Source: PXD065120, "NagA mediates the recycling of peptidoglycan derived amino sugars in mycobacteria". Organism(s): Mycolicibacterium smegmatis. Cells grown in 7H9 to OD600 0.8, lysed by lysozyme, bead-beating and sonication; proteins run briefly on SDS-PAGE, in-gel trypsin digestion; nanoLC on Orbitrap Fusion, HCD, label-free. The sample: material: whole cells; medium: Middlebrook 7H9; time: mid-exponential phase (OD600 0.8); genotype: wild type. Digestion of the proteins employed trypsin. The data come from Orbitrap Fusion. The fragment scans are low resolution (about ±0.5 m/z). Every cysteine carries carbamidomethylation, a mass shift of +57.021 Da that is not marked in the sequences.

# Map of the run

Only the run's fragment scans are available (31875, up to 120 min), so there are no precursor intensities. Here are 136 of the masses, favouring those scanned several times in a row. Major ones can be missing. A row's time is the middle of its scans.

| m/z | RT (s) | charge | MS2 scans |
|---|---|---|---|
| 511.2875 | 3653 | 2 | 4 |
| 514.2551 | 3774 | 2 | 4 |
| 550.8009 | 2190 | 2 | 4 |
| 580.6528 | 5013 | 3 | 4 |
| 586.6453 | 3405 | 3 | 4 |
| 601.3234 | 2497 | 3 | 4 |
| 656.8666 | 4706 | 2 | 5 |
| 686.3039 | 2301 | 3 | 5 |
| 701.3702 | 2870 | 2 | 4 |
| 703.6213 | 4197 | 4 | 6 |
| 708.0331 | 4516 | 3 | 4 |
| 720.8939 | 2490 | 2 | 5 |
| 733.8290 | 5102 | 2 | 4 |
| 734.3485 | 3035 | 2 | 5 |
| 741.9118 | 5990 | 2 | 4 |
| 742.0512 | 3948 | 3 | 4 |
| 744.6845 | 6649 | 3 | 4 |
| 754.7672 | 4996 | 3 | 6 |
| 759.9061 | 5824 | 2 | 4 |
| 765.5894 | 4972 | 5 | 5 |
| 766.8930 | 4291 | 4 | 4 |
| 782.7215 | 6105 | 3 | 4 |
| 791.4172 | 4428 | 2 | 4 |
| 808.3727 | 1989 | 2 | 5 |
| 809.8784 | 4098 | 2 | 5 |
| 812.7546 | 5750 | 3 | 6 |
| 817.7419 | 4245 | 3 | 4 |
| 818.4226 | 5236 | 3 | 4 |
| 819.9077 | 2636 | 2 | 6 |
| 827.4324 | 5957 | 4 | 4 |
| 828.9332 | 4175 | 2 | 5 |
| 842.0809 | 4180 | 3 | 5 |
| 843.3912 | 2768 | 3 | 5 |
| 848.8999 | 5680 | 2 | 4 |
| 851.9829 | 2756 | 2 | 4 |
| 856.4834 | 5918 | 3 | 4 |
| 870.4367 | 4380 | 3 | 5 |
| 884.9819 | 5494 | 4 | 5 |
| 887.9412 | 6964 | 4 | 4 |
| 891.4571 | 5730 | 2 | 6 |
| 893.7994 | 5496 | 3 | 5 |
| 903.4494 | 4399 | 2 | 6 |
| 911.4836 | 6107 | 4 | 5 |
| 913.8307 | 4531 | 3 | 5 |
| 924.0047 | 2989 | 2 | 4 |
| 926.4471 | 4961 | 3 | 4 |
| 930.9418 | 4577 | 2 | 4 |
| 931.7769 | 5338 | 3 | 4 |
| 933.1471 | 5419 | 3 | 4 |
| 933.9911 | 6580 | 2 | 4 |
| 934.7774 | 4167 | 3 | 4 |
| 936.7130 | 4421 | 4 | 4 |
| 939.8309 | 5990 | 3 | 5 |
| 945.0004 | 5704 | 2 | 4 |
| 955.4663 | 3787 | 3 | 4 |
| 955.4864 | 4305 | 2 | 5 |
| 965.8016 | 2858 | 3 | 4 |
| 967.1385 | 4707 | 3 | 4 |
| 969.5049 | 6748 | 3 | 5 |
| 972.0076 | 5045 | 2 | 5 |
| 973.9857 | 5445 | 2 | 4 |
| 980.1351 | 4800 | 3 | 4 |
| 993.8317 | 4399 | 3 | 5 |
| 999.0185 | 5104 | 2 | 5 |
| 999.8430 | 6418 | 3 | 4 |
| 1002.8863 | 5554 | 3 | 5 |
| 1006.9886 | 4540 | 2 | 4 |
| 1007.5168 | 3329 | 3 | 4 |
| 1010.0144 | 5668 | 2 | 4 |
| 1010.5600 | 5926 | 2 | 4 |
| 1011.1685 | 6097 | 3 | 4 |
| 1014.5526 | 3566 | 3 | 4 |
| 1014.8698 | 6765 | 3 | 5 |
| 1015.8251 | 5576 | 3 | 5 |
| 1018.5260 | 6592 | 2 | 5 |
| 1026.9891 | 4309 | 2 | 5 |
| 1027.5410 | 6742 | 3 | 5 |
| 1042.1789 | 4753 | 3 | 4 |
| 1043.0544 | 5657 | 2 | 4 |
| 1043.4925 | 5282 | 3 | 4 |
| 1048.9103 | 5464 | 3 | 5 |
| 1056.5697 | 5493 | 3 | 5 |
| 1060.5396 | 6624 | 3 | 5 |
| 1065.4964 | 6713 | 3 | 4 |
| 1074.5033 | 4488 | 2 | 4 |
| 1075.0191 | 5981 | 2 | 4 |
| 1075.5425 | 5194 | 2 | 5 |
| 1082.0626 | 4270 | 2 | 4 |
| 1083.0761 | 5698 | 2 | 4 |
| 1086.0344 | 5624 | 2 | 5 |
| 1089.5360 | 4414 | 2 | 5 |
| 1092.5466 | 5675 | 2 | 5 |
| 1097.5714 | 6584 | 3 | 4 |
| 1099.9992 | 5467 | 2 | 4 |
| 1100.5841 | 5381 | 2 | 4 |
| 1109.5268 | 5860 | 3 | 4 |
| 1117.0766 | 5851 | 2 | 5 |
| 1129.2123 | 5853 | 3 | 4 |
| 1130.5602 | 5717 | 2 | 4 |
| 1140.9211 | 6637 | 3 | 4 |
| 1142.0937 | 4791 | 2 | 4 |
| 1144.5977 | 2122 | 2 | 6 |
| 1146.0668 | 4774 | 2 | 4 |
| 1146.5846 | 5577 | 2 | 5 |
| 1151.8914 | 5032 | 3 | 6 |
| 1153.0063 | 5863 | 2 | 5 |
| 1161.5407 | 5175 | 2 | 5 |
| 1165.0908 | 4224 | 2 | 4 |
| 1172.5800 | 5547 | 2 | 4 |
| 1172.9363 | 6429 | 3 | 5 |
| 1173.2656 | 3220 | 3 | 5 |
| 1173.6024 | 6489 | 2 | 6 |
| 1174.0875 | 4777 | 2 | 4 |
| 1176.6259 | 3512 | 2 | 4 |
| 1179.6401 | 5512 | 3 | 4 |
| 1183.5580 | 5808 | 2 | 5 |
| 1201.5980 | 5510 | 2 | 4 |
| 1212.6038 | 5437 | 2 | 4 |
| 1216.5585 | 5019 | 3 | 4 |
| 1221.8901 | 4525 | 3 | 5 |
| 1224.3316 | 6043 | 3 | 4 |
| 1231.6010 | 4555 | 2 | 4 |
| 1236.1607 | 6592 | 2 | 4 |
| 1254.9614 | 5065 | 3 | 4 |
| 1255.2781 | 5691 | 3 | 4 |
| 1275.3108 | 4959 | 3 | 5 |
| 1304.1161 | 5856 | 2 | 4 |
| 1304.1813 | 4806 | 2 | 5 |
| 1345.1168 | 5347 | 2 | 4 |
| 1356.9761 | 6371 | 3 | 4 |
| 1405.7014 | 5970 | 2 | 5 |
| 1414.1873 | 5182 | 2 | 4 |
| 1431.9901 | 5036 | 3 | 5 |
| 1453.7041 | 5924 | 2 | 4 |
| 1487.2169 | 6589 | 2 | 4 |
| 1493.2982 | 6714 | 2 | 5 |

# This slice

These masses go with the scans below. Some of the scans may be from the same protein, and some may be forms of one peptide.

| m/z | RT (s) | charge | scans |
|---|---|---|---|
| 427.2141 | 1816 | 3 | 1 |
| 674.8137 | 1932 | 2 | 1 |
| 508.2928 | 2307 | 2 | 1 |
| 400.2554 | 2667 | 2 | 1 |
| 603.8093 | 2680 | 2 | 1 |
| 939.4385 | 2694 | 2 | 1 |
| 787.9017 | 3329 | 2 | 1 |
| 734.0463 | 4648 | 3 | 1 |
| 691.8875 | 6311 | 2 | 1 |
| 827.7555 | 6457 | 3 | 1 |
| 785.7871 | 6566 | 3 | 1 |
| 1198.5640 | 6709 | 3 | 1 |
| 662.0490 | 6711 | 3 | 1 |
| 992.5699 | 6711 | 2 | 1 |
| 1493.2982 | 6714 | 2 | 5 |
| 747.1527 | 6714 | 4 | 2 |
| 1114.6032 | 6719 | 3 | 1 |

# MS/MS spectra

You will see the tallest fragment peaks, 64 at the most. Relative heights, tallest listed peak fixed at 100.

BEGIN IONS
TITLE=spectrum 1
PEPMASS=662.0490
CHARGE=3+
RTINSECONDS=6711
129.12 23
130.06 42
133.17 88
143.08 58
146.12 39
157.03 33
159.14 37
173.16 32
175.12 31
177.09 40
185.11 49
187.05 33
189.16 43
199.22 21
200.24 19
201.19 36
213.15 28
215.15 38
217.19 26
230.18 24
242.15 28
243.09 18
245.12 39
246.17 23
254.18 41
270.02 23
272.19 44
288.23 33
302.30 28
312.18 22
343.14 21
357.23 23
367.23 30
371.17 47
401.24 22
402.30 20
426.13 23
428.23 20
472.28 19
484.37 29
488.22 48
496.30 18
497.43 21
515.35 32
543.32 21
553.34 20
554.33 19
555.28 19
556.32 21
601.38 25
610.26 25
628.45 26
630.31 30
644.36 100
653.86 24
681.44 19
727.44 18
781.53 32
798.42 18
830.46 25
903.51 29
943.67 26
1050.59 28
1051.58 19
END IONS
Rank 1: LASIVSGVAQALLTADTLAAV
Confidence: very likely
Also possible: none in contention
From: Alkyl hydroperoxide reductase AhpD (ahpD, Q50441)
Assigned peaks: 157.03: a_2; 185.11: b_2; 189.16: y_2; 242.15: y_3-H2O; 254.18: b_3-H2O; 272.19: b_3; 357.23: a_4; 367.23: b_4-H2O; 484.37: b_5; 543.32: a_6; 553.34: b_6-H2O; 556.32: b_12 2+; 628.45: b_7; 727.44: b_8; 798.42: b_9

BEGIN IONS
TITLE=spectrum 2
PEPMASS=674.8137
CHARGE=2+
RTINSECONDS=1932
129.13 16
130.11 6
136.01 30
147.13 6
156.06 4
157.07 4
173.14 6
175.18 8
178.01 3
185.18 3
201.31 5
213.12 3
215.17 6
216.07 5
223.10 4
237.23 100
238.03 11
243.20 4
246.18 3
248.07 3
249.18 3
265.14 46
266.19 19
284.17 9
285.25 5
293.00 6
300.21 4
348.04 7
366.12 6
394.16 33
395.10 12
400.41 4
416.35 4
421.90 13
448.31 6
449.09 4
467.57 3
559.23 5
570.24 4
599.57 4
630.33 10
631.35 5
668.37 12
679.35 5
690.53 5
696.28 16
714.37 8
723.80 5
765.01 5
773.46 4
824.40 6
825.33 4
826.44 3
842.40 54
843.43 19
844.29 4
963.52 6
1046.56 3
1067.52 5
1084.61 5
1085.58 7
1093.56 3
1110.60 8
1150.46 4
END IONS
Rank 1: TYEIPDSMQHK
Confidence: near certain
Also possible: none in contention
From: Cupin 2 conserved barrel domain protein (MSMEI_3314, I7G1T2)
Assigned peaks: 129.13: y_1-H2O; 136.01: imm(Y); 147.13: y_1; 237.23: a_2; 265.14: b_2; 284.17: y_2; 366.12: a_3; 394.16: b_3; 395.10: b_3 iso1; 421.90: y_7 2+; 630.33: y_5; 631.35: y_5 iso1; 824.40: y_7-H2O; 842.40: y_7; 843.43: y_7 iso1; 1067.52: y_9-NH3; 1084.61: y_9

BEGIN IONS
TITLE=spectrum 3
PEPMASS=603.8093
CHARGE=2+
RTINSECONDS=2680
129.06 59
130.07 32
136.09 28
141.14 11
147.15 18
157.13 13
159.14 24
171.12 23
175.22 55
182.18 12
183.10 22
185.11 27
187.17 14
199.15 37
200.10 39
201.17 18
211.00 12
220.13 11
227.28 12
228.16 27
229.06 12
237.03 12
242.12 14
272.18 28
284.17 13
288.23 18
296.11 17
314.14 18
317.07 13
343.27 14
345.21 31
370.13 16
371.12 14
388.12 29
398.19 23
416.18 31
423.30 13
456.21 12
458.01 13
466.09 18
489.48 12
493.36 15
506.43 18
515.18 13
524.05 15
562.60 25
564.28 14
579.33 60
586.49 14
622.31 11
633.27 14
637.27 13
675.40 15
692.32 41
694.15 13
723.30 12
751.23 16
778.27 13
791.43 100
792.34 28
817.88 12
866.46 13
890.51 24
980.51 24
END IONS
Rank 1: GSDGVVIPGSYR
Confidence: very likely
Also possible: none in contention
From: Penicillin-binding protein PbpB (pbpB, A0R022)
Assigned peaks: 136.09: imm(Y); 157.13: y_1-H2O; 175.22: y_1; 242.12: b_3-H2O; 317.07: b_4; 388.12: a_5; 398.19: b_5-H2O; 416.18: b_5; 515.18: b_6; 579.33: y_5; 692.32: y_6; 791.43: y_7; 792.34: y_7 iso1; 890.51: y_8

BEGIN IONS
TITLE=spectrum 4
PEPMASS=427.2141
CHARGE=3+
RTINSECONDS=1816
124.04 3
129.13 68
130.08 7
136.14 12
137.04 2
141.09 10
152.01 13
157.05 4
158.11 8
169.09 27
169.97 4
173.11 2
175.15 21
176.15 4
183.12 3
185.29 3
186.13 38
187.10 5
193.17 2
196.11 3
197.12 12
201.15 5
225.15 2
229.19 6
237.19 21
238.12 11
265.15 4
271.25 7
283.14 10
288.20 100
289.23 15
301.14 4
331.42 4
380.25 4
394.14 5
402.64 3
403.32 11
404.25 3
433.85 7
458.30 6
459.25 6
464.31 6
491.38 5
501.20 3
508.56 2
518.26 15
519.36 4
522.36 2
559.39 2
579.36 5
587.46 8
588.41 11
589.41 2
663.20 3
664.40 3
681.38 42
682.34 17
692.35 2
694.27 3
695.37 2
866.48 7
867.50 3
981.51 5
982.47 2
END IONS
Rank 1: GQLDGKYDDLR
Confidence: near certain
Also possible: none in contention
From: Alkyl hydroperoxide reductase AhpD (ahpD, Q50441)
Assigned peaks: 136.14: imm(Y); 169.09: b_2-NH3; 175.15: y_1; 186.13: b_2; 288.20: y_2; 403.32: y_3; 404.25: y_3 iso1; 433.85: y_7 2+; 491.38: y_8 2+; 518.26: y_4; 519.36: y_4 iso1; 681.38: y_5; 682.34: y_5 iso1; 866.48: y_7; 867.50: y_7 iso1; 981.51: y_8; 982.47: y_8 iso1

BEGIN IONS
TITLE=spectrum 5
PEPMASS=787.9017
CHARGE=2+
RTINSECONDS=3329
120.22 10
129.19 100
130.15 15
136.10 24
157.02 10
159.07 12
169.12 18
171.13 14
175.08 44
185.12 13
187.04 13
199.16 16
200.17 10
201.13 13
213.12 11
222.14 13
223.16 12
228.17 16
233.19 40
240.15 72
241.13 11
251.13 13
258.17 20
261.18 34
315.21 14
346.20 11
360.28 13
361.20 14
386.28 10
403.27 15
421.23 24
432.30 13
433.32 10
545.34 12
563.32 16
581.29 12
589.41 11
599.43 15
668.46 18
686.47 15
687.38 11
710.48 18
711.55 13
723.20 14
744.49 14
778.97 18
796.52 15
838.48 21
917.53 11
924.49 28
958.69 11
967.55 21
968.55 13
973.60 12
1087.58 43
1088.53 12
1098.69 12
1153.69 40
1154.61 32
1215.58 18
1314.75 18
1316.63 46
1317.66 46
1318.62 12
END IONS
Rank 1: FIVQYQQSYSGVR
Confidence: near certain
Also possible: none in contention
From: Transcriptional regulator, TetR family protein (MSMEG_2553, A0QVF2)
Assigned peaks: 136.10: imm(Y); 175.08: y_1; 233.19: a_2; 261.18: b_2; 360.28: b_3; 563.32: y_5-H2O; 581.29: y_5; 668.46: y_6; 778.97: precursor-H2O 2+; 796.52: y_7; 924.49: y_8; 1087.58: y_9; 1088.53: y_9 iso1; 1215.58: y_10; 1314.75: y_11

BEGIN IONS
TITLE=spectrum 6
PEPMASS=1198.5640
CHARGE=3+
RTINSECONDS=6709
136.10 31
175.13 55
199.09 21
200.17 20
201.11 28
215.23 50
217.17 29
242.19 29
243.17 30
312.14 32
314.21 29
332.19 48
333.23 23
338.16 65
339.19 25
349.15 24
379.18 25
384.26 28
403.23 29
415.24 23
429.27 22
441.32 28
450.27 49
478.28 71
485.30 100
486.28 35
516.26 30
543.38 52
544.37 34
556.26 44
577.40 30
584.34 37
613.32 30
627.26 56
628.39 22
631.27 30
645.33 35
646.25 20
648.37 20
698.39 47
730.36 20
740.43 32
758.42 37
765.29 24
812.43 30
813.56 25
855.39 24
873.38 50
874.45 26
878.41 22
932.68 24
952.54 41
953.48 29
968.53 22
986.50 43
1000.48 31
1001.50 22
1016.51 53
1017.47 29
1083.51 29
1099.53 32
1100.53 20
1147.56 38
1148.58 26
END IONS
Rank 1: EISEDALDILSEEAYNAALGAAAIM[Oxidation]GM[Oxidation]NNVFYR
Confidence: very likely
Also possible: none in contention
From: Alkyl hydroperoxide reductase AhpD (ahpD, Q50441)
Assigned peaks: 136.10: imm(Y); 175.13: y_1; 215.23: a_2; 243.17: b_2; 312.14: b_3-H2O; 338.16: y_2; 441.32: b_4-H2O; 485.30: y_3; 486.28: y_3 iso1; 556.26: b_5-H2O; 584.34: y_4; 627.26: b_6-H2O; 628.39: b_6-H2O iso1; 645.33: b_6; 698.39: y_5; 730.36: a_7; 758.42: b_7; 812.43: y_6; 855.39: b_8-H2O; 873.38: b_8; 874.45: b_8 iso1; 932.68: b_17 2+; 986.50: b_9; 1016.51: y_8; 1017.47: y_8 iso1; 1099.53: b_10; 1100.53: b_10 iso1

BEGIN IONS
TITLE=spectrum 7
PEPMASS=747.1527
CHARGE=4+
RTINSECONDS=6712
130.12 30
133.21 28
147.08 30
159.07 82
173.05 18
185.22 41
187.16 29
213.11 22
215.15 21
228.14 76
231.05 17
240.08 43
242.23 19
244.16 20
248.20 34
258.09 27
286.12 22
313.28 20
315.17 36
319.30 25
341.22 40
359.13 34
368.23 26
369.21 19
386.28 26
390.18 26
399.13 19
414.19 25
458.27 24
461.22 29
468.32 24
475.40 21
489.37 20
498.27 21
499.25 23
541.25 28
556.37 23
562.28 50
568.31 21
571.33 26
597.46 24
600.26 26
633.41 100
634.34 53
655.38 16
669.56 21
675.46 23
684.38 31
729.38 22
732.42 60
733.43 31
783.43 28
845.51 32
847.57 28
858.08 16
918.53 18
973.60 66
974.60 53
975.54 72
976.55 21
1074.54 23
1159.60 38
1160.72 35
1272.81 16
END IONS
Rank 1: LNLGSIANTTELTEQQLWGALVATAAATK
Confidence: near certain
Also possible: none in contention
From: Alkyl hydroperoxide reductase AhpD (ahpD, Q50441)
Assigned peaks: 130.12: y_1-NH3; 147.08: y_1; 159.07: imm(W); 228.14: b_2; 231.05: y_2-NH3 or y_5 2+; 248.20: y_2; 313.28: a_3; 319.30: y_3; 341.22: b_3; 390.18: y_4; 461.22: y_5; 468.32: b_5-NH3; 562.28: y_6; 633.41: y_7; 634.34: y_7 iso1; 729.38: b_14 2+; 732.42: y_8; 733.43: y_8 iso1; 783.43: b_8; 845.51: y_9; 973.60: y_11; 1159.60: y_12; 1160.72: y_12 iso1; 1272.81: y_13

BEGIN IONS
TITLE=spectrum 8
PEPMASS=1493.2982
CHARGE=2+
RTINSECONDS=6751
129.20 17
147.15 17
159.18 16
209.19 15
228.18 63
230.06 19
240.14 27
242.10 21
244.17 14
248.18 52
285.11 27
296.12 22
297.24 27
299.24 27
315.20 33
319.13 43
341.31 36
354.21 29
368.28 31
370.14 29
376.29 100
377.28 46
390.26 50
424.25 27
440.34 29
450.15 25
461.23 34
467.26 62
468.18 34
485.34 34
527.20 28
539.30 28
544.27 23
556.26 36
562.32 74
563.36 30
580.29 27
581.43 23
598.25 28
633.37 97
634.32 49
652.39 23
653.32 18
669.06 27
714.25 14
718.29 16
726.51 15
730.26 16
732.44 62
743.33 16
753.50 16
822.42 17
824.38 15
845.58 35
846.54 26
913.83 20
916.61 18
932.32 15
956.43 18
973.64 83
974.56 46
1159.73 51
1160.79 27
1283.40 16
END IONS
Same neutral mass as scan 7, in a different charge state. The peaks in common include that scan's y_4, y_5, y_6, y_7, y_8, y_9, y_11 and y_12.
Rank 1: LNLGSIANTTELTEQQLWGALVATAAATK
Confidence: near certain
Also possible: none in contention
From: Alkyl hydroperoxide reductase AhpD (ahpD, Q50441)
Assigned peaks: 129.20: y_1-H2O; 147.15: y_1; 159.18: imm(W); 228.18: b_2; 248.18: y_2; 319.13: y_3; 341.31: b_3; 370.14: a_4; 390.26: y_4; 461.23: y_5; 467.26: b_5-H2O; 485.34: b_5; 544.27: y_6-H2O; 562.32: y_6; 563.36: y_6 iso1; 580.29: b_6-H2O; 598.25: b_6; 633.37: y_7; 634.32: y_7 iso1; 652.39: b_7-NH3; 732.44: y_8; 845.58: y_9; 916.61: y_10; 973.64: y_11; 974.56: y_11 iso1; 1159.73: y_12; 1160.79: y_12 iso1

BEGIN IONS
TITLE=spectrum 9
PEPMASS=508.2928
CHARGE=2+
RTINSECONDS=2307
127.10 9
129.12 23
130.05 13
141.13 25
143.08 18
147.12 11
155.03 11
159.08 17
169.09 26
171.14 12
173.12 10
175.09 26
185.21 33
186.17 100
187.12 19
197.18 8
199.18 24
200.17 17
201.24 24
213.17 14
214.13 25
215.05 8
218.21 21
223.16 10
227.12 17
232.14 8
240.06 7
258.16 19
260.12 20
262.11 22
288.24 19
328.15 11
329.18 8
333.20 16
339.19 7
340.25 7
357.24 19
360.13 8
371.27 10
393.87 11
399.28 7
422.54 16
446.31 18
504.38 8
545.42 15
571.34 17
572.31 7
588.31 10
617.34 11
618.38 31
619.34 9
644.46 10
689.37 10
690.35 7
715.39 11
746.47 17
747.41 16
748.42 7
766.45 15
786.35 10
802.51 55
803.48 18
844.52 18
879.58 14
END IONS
Rank 1: NVSAVVLDAK
Confidence: near certain
Also possible: none in contention
From: Penicillin-binding protein PbpB (pbpB, A0R022)
Assigned peaks: 129.12: y_1-H2O; 147.12: y_1; 186.17: a_2; 197.18: b_2-NH3; 214.13: b_2; 218.21: y_2; 333.20: y_3; 446.31: y_4; 545.42: y_5; 644.46: y_6; 715.39: y_7; 802.51: y_8; 803.48: y_8 iso1

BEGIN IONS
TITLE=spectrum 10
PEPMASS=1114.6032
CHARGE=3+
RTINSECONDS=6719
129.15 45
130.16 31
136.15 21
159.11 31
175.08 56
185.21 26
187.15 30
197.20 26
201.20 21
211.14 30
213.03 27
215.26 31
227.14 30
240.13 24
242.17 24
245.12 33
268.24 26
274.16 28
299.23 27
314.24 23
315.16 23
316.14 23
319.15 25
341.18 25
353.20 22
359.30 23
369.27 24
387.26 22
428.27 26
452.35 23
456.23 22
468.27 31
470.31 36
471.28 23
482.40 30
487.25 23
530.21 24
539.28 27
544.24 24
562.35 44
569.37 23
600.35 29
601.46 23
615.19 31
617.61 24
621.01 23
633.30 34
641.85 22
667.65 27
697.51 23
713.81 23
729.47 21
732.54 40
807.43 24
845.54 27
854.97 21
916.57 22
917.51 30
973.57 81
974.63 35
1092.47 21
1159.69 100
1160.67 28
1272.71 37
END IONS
Against scan 8, this peptide measures about 356.21 Da heavier. Recurring here: that scan's y_3, y_6, y_7, y_8, y_9, y_10, y_11 and y_12. Moved by the same mass: that scan's b_3 to 697.51 (b_6 here).
Rank 1: DLKLNLGSIANTTELTEQQLWGALVATAAATK
Confidence: very likely
Also possible: none in contention
From: Alkyl hydroperoxide reductase AhpD (ahpD, Q50441)
Assigned peaks: 129.15: y_1-H2O; 159.11: imm(W); 201.20: a_2; 211.14: b_2-H2O; 319.15: y_3; 452.35: b_4-H2O; 470.31: b_4; 562.35: y_6; 621.01: b_12 2+; 633.30: y_7; 697.51: b_6; 732.54: y_8; 845.54: y_9; 916.57: y_10; 973.57: y_11; 974.63: y_11 iso1; 1159.69: y_12; 1160.67: y_12 iso1; 1272.71: y_13

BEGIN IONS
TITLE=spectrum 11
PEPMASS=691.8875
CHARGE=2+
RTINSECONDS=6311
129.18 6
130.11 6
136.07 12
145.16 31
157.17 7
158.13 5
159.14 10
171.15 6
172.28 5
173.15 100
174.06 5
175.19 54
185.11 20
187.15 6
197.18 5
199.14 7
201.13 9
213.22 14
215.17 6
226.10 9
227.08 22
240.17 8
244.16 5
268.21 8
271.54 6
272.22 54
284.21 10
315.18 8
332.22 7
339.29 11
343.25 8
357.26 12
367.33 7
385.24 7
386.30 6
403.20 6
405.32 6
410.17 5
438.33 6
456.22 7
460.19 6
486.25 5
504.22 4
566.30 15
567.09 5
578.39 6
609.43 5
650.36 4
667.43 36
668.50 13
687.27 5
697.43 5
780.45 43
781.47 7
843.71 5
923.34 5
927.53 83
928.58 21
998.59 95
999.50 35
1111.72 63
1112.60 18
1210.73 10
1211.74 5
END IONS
Rank 1: TAVLAFLTYIDR
Confidence: near certain
Also possible: none in contention
From: TetR-family protein regulatory protein (MSMEG_0363, A0QPD8)
Assigned peaks: 136.07: imm(Y); 145.16: a_2; 157.17: y_1-H2O; 173.15: b_2; 175.19: y_1; 244.16: a_3; 272.22: b_3; 357.26: a_4; 367.33: b_4-H2O; 403.20: y_3; 438.33: b_5-H2O; 456.22: b_5; 566.30: y_4; 650.36: y_5-NH3; 667.43: y_5; 668.50: y_5 iso1; 780.45: y_6; 781.47: y_6 iso1; 927.53: y_7; 928.58: y_7 iso1; 998.59: y_8; 999.50: y_8 iso1; 1111.72: y_9; 1112.60: y_9 iso1; 1210.73: y_10; 1211.74: y_10 iso1

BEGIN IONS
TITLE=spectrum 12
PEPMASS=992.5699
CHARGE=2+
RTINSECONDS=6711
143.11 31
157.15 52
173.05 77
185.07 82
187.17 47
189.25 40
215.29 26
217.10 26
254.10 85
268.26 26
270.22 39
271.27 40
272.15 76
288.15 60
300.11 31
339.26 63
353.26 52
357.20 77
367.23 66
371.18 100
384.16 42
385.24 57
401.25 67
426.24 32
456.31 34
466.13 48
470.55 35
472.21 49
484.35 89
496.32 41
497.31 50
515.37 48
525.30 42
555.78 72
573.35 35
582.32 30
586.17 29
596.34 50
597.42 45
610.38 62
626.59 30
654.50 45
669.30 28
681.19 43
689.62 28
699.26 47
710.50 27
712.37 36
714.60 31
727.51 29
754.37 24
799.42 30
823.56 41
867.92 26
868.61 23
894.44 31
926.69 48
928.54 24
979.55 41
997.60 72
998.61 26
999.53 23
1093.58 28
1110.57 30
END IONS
The same neutral mass as scan 1, at another charge and at about the same time. The peaks in common include scan 1's b_2, b_3, b_5, b_8 and y_2.
Rank 1: LASIVSGVAQALLTADTLAAV
Confidence: very likely
Also possible: none in contention
From: Alkyl hydroperoxide reductase AhpD (ahpD, Q50441)
Assigned peaks: 157.15: a_2; 185.07: b_2; 189.25: y_2; 272.15: b_3; 367.23: b_4-H2O; 385.24: b_4; 484.35: b_5; 610.38: b_7-H2O; 727.51: b_8; 979.55: b_11-H2O; 997.60: b_11; 998.61: b_11 iso1; 1093.58: b_12-NH3; 1110.57: b_12

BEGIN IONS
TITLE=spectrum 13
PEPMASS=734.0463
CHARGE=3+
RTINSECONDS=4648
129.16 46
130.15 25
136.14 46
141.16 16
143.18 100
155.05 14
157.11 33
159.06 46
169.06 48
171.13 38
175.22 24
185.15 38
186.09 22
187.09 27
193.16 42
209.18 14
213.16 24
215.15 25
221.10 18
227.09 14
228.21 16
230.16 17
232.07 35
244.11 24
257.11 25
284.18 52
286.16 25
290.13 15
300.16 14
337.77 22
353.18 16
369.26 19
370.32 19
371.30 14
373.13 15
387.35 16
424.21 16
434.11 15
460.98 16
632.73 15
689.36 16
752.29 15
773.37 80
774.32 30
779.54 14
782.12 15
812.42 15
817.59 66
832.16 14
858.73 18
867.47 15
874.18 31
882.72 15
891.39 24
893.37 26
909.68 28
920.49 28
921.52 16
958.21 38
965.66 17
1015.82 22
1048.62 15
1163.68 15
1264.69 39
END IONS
Rank 1: AVDPAIANAITDKFPEVGSER
Confidence: near certain
Also possible: none in contention
From: Penicillin-binding protein PbpB (pbpB, A0R022)
Assigned peaks: 143.18: a_2; 157.11: y_1-H2O; 171.13: b_2; 175.22: y_1; 284.18: b_6 2+; 286.16: b_3; 387.35: y_7 2+; 460.98: y_8 2+; 689.36: y_12 2+; 752.29: b_8; 773.37: y_7; 774.32: y_7 iso1; 782.12: y_14 2+; 817.59: y_15 2+; 874.18: y_16 2+; 909.68: y_17 2+; 920.49: y_8; 921.52: y_8 iso1; 958.21: y_18 2+; 1015.82: y_19 2+; 1048.62: y_9; 1163.68: y_10; 1264.69: y_11

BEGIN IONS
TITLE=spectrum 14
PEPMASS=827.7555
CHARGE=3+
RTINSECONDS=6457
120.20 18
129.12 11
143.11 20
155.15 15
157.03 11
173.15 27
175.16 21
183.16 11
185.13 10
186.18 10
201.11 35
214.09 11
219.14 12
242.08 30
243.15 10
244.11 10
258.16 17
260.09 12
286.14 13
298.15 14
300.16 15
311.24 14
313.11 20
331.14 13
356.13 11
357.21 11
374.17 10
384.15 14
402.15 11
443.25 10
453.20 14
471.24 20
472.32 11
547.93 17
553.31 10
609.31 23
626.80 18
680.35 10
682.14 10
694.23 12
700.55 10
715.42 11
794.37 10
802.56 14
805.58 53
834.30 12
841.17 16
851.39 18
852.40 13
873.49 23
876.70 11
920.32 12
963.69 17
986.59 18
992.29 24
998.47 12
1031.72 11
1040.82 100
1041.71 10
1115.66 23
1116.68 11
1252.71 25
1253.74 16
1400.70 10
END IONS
Rank 1: AADGSPGSSAAPLFHEIASWLLQR
Confidence: near certain
Also possible: none in contention
From: Penicillin-binding protein PbpB (pbpB, A0R022)
Assigned peaks: 120.20: imm(F); 143.11: b_2; 175.16: y_1; 258.16: b_3; 286.14: y_2-NH3; 374.17: a_5; 384.15: b_5-H2O; 402.15: b_5; 471.24: a_6; 694.23: y_19 3+; 700.55: y_11 2+; 715.42: y_5; 802.56: y_6; 805.58: y_13 2+; 841.17: y_14 2+; 873.49: y_7; 876.70: y_15 2+; 920.32: y_16 2+; 963.69: y_17 2+; 986.59: y_8; 992.29: y_18 2+; 1031.72: y_19-H2O 2+; 1040.82: y_19 2+; 1115.66: y_9; 1116.68: y_9 iso1; 1252.71: y_10; 1253.74: y_10 iso1

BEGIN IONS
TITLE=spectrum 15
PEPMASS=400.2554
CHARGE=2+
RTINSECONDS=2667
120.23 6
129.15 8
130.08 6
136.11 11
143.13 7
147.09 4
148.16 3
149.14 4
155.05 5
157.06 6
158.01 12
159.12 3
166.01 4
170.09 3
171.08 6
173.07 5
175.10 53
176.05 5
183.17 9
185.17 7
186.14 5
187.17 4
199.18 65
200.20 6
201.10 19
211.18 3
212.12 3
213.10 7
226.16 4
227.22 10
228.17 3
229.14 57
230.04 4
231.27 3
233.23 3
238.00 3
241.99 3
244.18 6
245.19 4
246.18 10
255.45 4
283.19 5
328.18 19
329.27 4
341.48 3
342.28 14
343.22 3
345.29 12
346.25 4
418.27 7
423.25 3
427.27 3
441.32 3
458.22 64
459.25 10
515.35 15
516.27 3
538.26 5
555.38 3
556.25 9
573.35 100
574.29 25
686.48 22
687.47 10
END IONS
Rank 1: LLDLGLR
Confidence: toss-up
Also possible: IIDLVAR, long shot
More than one peptide fits the precursor and some of the fragments.
From: Small ribosomal subunit protein bS1 (rpsA, A0QYY6), if the peptide is right
Assigned peaks, assuming the first: 175.10: y_1; 199.18: a_2; 227.22: b_2; 328.18: y_3-NH3; 342.28: b_3; 345.29: y_3; 441.32: y_4-NH3; 458.22: y_4; 459.25: y_4 iso1; 555.38: y_5-H2O; 556.25: y_5-NH3; 573.35: y_5; 574.29: y_5 iso1; 686.48: y_6; 687.47: y_6 iso1

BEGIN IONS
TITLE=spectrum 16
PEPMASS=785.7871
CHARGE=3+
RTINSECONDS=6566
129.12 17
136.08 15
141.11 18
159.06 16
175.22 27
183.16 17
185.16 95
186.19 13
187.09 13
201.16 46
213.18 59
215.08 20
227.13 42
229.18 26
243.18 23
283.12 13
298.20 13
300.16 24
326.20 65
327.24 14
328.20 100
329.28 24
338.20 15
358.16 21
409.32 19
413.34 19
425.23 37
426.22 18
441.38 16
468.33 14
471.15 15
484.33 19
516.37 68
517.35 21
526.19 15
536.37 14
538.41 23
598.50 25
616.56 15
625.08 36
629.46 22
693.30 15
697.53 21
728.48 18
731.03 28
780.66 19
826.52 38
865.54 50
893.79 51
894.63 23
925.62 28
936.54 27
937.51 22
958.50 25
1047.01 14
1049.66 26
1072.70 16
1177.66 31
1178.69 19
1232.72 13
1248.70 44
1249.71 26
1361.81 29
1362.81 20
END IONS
Rank 1: LVDIEPEVVIAQLAHVIPIMR
Confidence: near certain
Also possible: none in contention
From: Transcriptional regulator, TetR family protein (MSMEG_2553, A0QVF2)
Assigned peaks: 175.22: y_1; 185.16: a_2; 213.18: b_2; 300.16: a_3; 328.20: b_3; 441.38: b_4; 516.37: y_4; 517.35: y_4 iso1; 625.08: y_11 2+; 629.46: y_5; 728.48: y_6; 731.03: y_13 2+; 780.66: y_14 2+; 865.54: y_7; 893.79: y_16 2+; 936.54: y_8; 958.50: y_17 2+; 1049.66: y_9; 1177.66: y_10; 1248.70: y_11; 1249.71: y_11 iso1; 1361.81: y_12; 1362.81: y_12 iso1

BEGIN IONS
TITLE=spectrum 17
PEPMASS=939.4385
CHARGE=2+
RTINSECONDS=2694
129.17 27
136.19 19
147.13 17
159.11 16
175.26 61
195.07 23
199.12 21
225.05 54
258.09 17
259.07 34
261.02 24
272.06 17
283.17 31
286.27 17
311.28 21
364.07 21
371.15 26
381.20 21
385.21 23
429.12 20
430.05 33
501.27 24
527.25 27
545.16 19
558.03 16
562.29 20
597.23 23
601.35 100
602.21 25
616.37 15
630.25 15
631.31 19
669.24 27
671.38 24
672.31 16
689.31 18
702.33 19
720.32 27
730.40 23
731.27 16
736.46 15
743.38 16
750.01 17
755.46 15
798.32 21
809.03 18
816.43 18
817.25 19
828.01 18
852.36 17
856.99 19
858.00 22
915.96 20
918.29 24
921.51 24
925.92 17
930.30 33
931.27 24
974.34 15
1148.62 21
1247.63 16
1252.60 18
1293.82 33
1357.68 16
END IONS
Rank 1: QM[Oxidation]GNPSVSSPFEPGSVNK
Confidence: very likely
Also possible: none in contention
From: Penicillin-binding protein PbpB (pbpB, A0R022)
Assigned peaks: 129.17: y_1-H2O; 147.13: y_1; 258.09: b_2-H2O; 259.07: b_2-NH3; 261.02: y_2; 429.12: b_4-H2O; 430.05: b_4-NH3; 527.25: b_5-NH3; 601.35: y_6; 602.21: y_6 iso1; 631.31: b_6; 702.33: a_7; 730.40: y_7 or b_7; 817.25: b_8; 930.30: precursor-H2O 2+; 974.34: y_9; 1148.62: y_11 or b_11; 1247.63: y_12; 1357.68: b_13-NH3

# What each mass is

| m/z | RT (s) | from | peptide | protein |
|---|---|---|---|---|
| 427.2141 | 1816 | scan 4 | GQLDGKYDDLR | ahpD |
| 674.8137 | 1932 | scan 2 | TYEIPDSMQHK | Cupin 2 conserved barrel domain protein (I7G1T2) |
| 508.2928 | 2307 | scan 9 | NVSAVVLDAK | pbpB |
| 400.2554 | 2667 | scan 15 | LLDLGLR (uncertain) | rpsA, if the peptide is right |
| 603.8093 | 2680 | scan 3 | GSDGVVIPGSYR | pbpB |
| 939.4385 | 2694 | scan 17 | QM[Oxidation]GNPSVSSPFEPGSVNK | pbpB |
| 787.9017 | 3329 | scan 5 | FIVQYQQSYSGVR | Transcriptional regulator, TetR family protein (A0QVF2) |
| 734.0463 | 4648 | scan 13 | AVDPAIANAITDKFPEVGSER | pbpB |
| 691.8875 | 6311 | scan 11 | TAVLAFLTYIDR | TetR-family protein regulatory protein (A0QPD8) |
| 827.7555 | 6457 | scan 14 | AADGSPGSSAAPLFHEIASWLLQR | pbpB |
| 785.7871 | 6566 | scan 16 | LVDIEPEVVIAQLAHVIPIMR | Transcriptional regulator, TetR family protein (A0QVF2) |
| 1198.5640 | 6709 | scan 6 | EISEDALDILSEEAYNAALGAAAIM[Oxidation]GM[Oxidation]NNVFYR | ahpD |
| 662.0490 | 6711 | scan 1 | LASIVSGVAQALLTADTLAAV | ahpD |
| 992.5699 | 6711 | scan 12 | LASIVSGVAQALLTADTLAAV | ahpD |
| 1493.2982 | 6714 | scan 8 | LNLGSIANTTELTEQQLWGALVATAAATK | ahpD |
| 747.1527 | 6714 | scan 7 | LNLGSIANTTELTEQQLWGALVATAAATK | ahpD |
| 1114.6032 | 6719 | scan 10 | DLKLNLGSIANTTELTEQQLWGALVATAAATK | ahpD |

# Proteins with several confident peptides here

- Scans 1, 4, 6, 7, 8, 10 and 12: 5 peptides of Alkyl hydroperoxide reductase AhpD (ahpD, Q50441). These scans cover residues 16-47, 54-86, 89-99 and 157-177 of its 177 residues.
- Scans 3, 9, 13, 14 and 17: 5 peptides of Penicillin-binding protein PbpB (pbpB, A0R022). These scans cover residues 188-208, 257-268, 306-315, 341-358 and 607-630 of its 648 residues.
- Scans 5 and 16: 2 peptides of Transcriptional regulator, TetR family protein (MSMEG_2553, A0QVF2). These scans cover residues 96-129 of its 182 residues.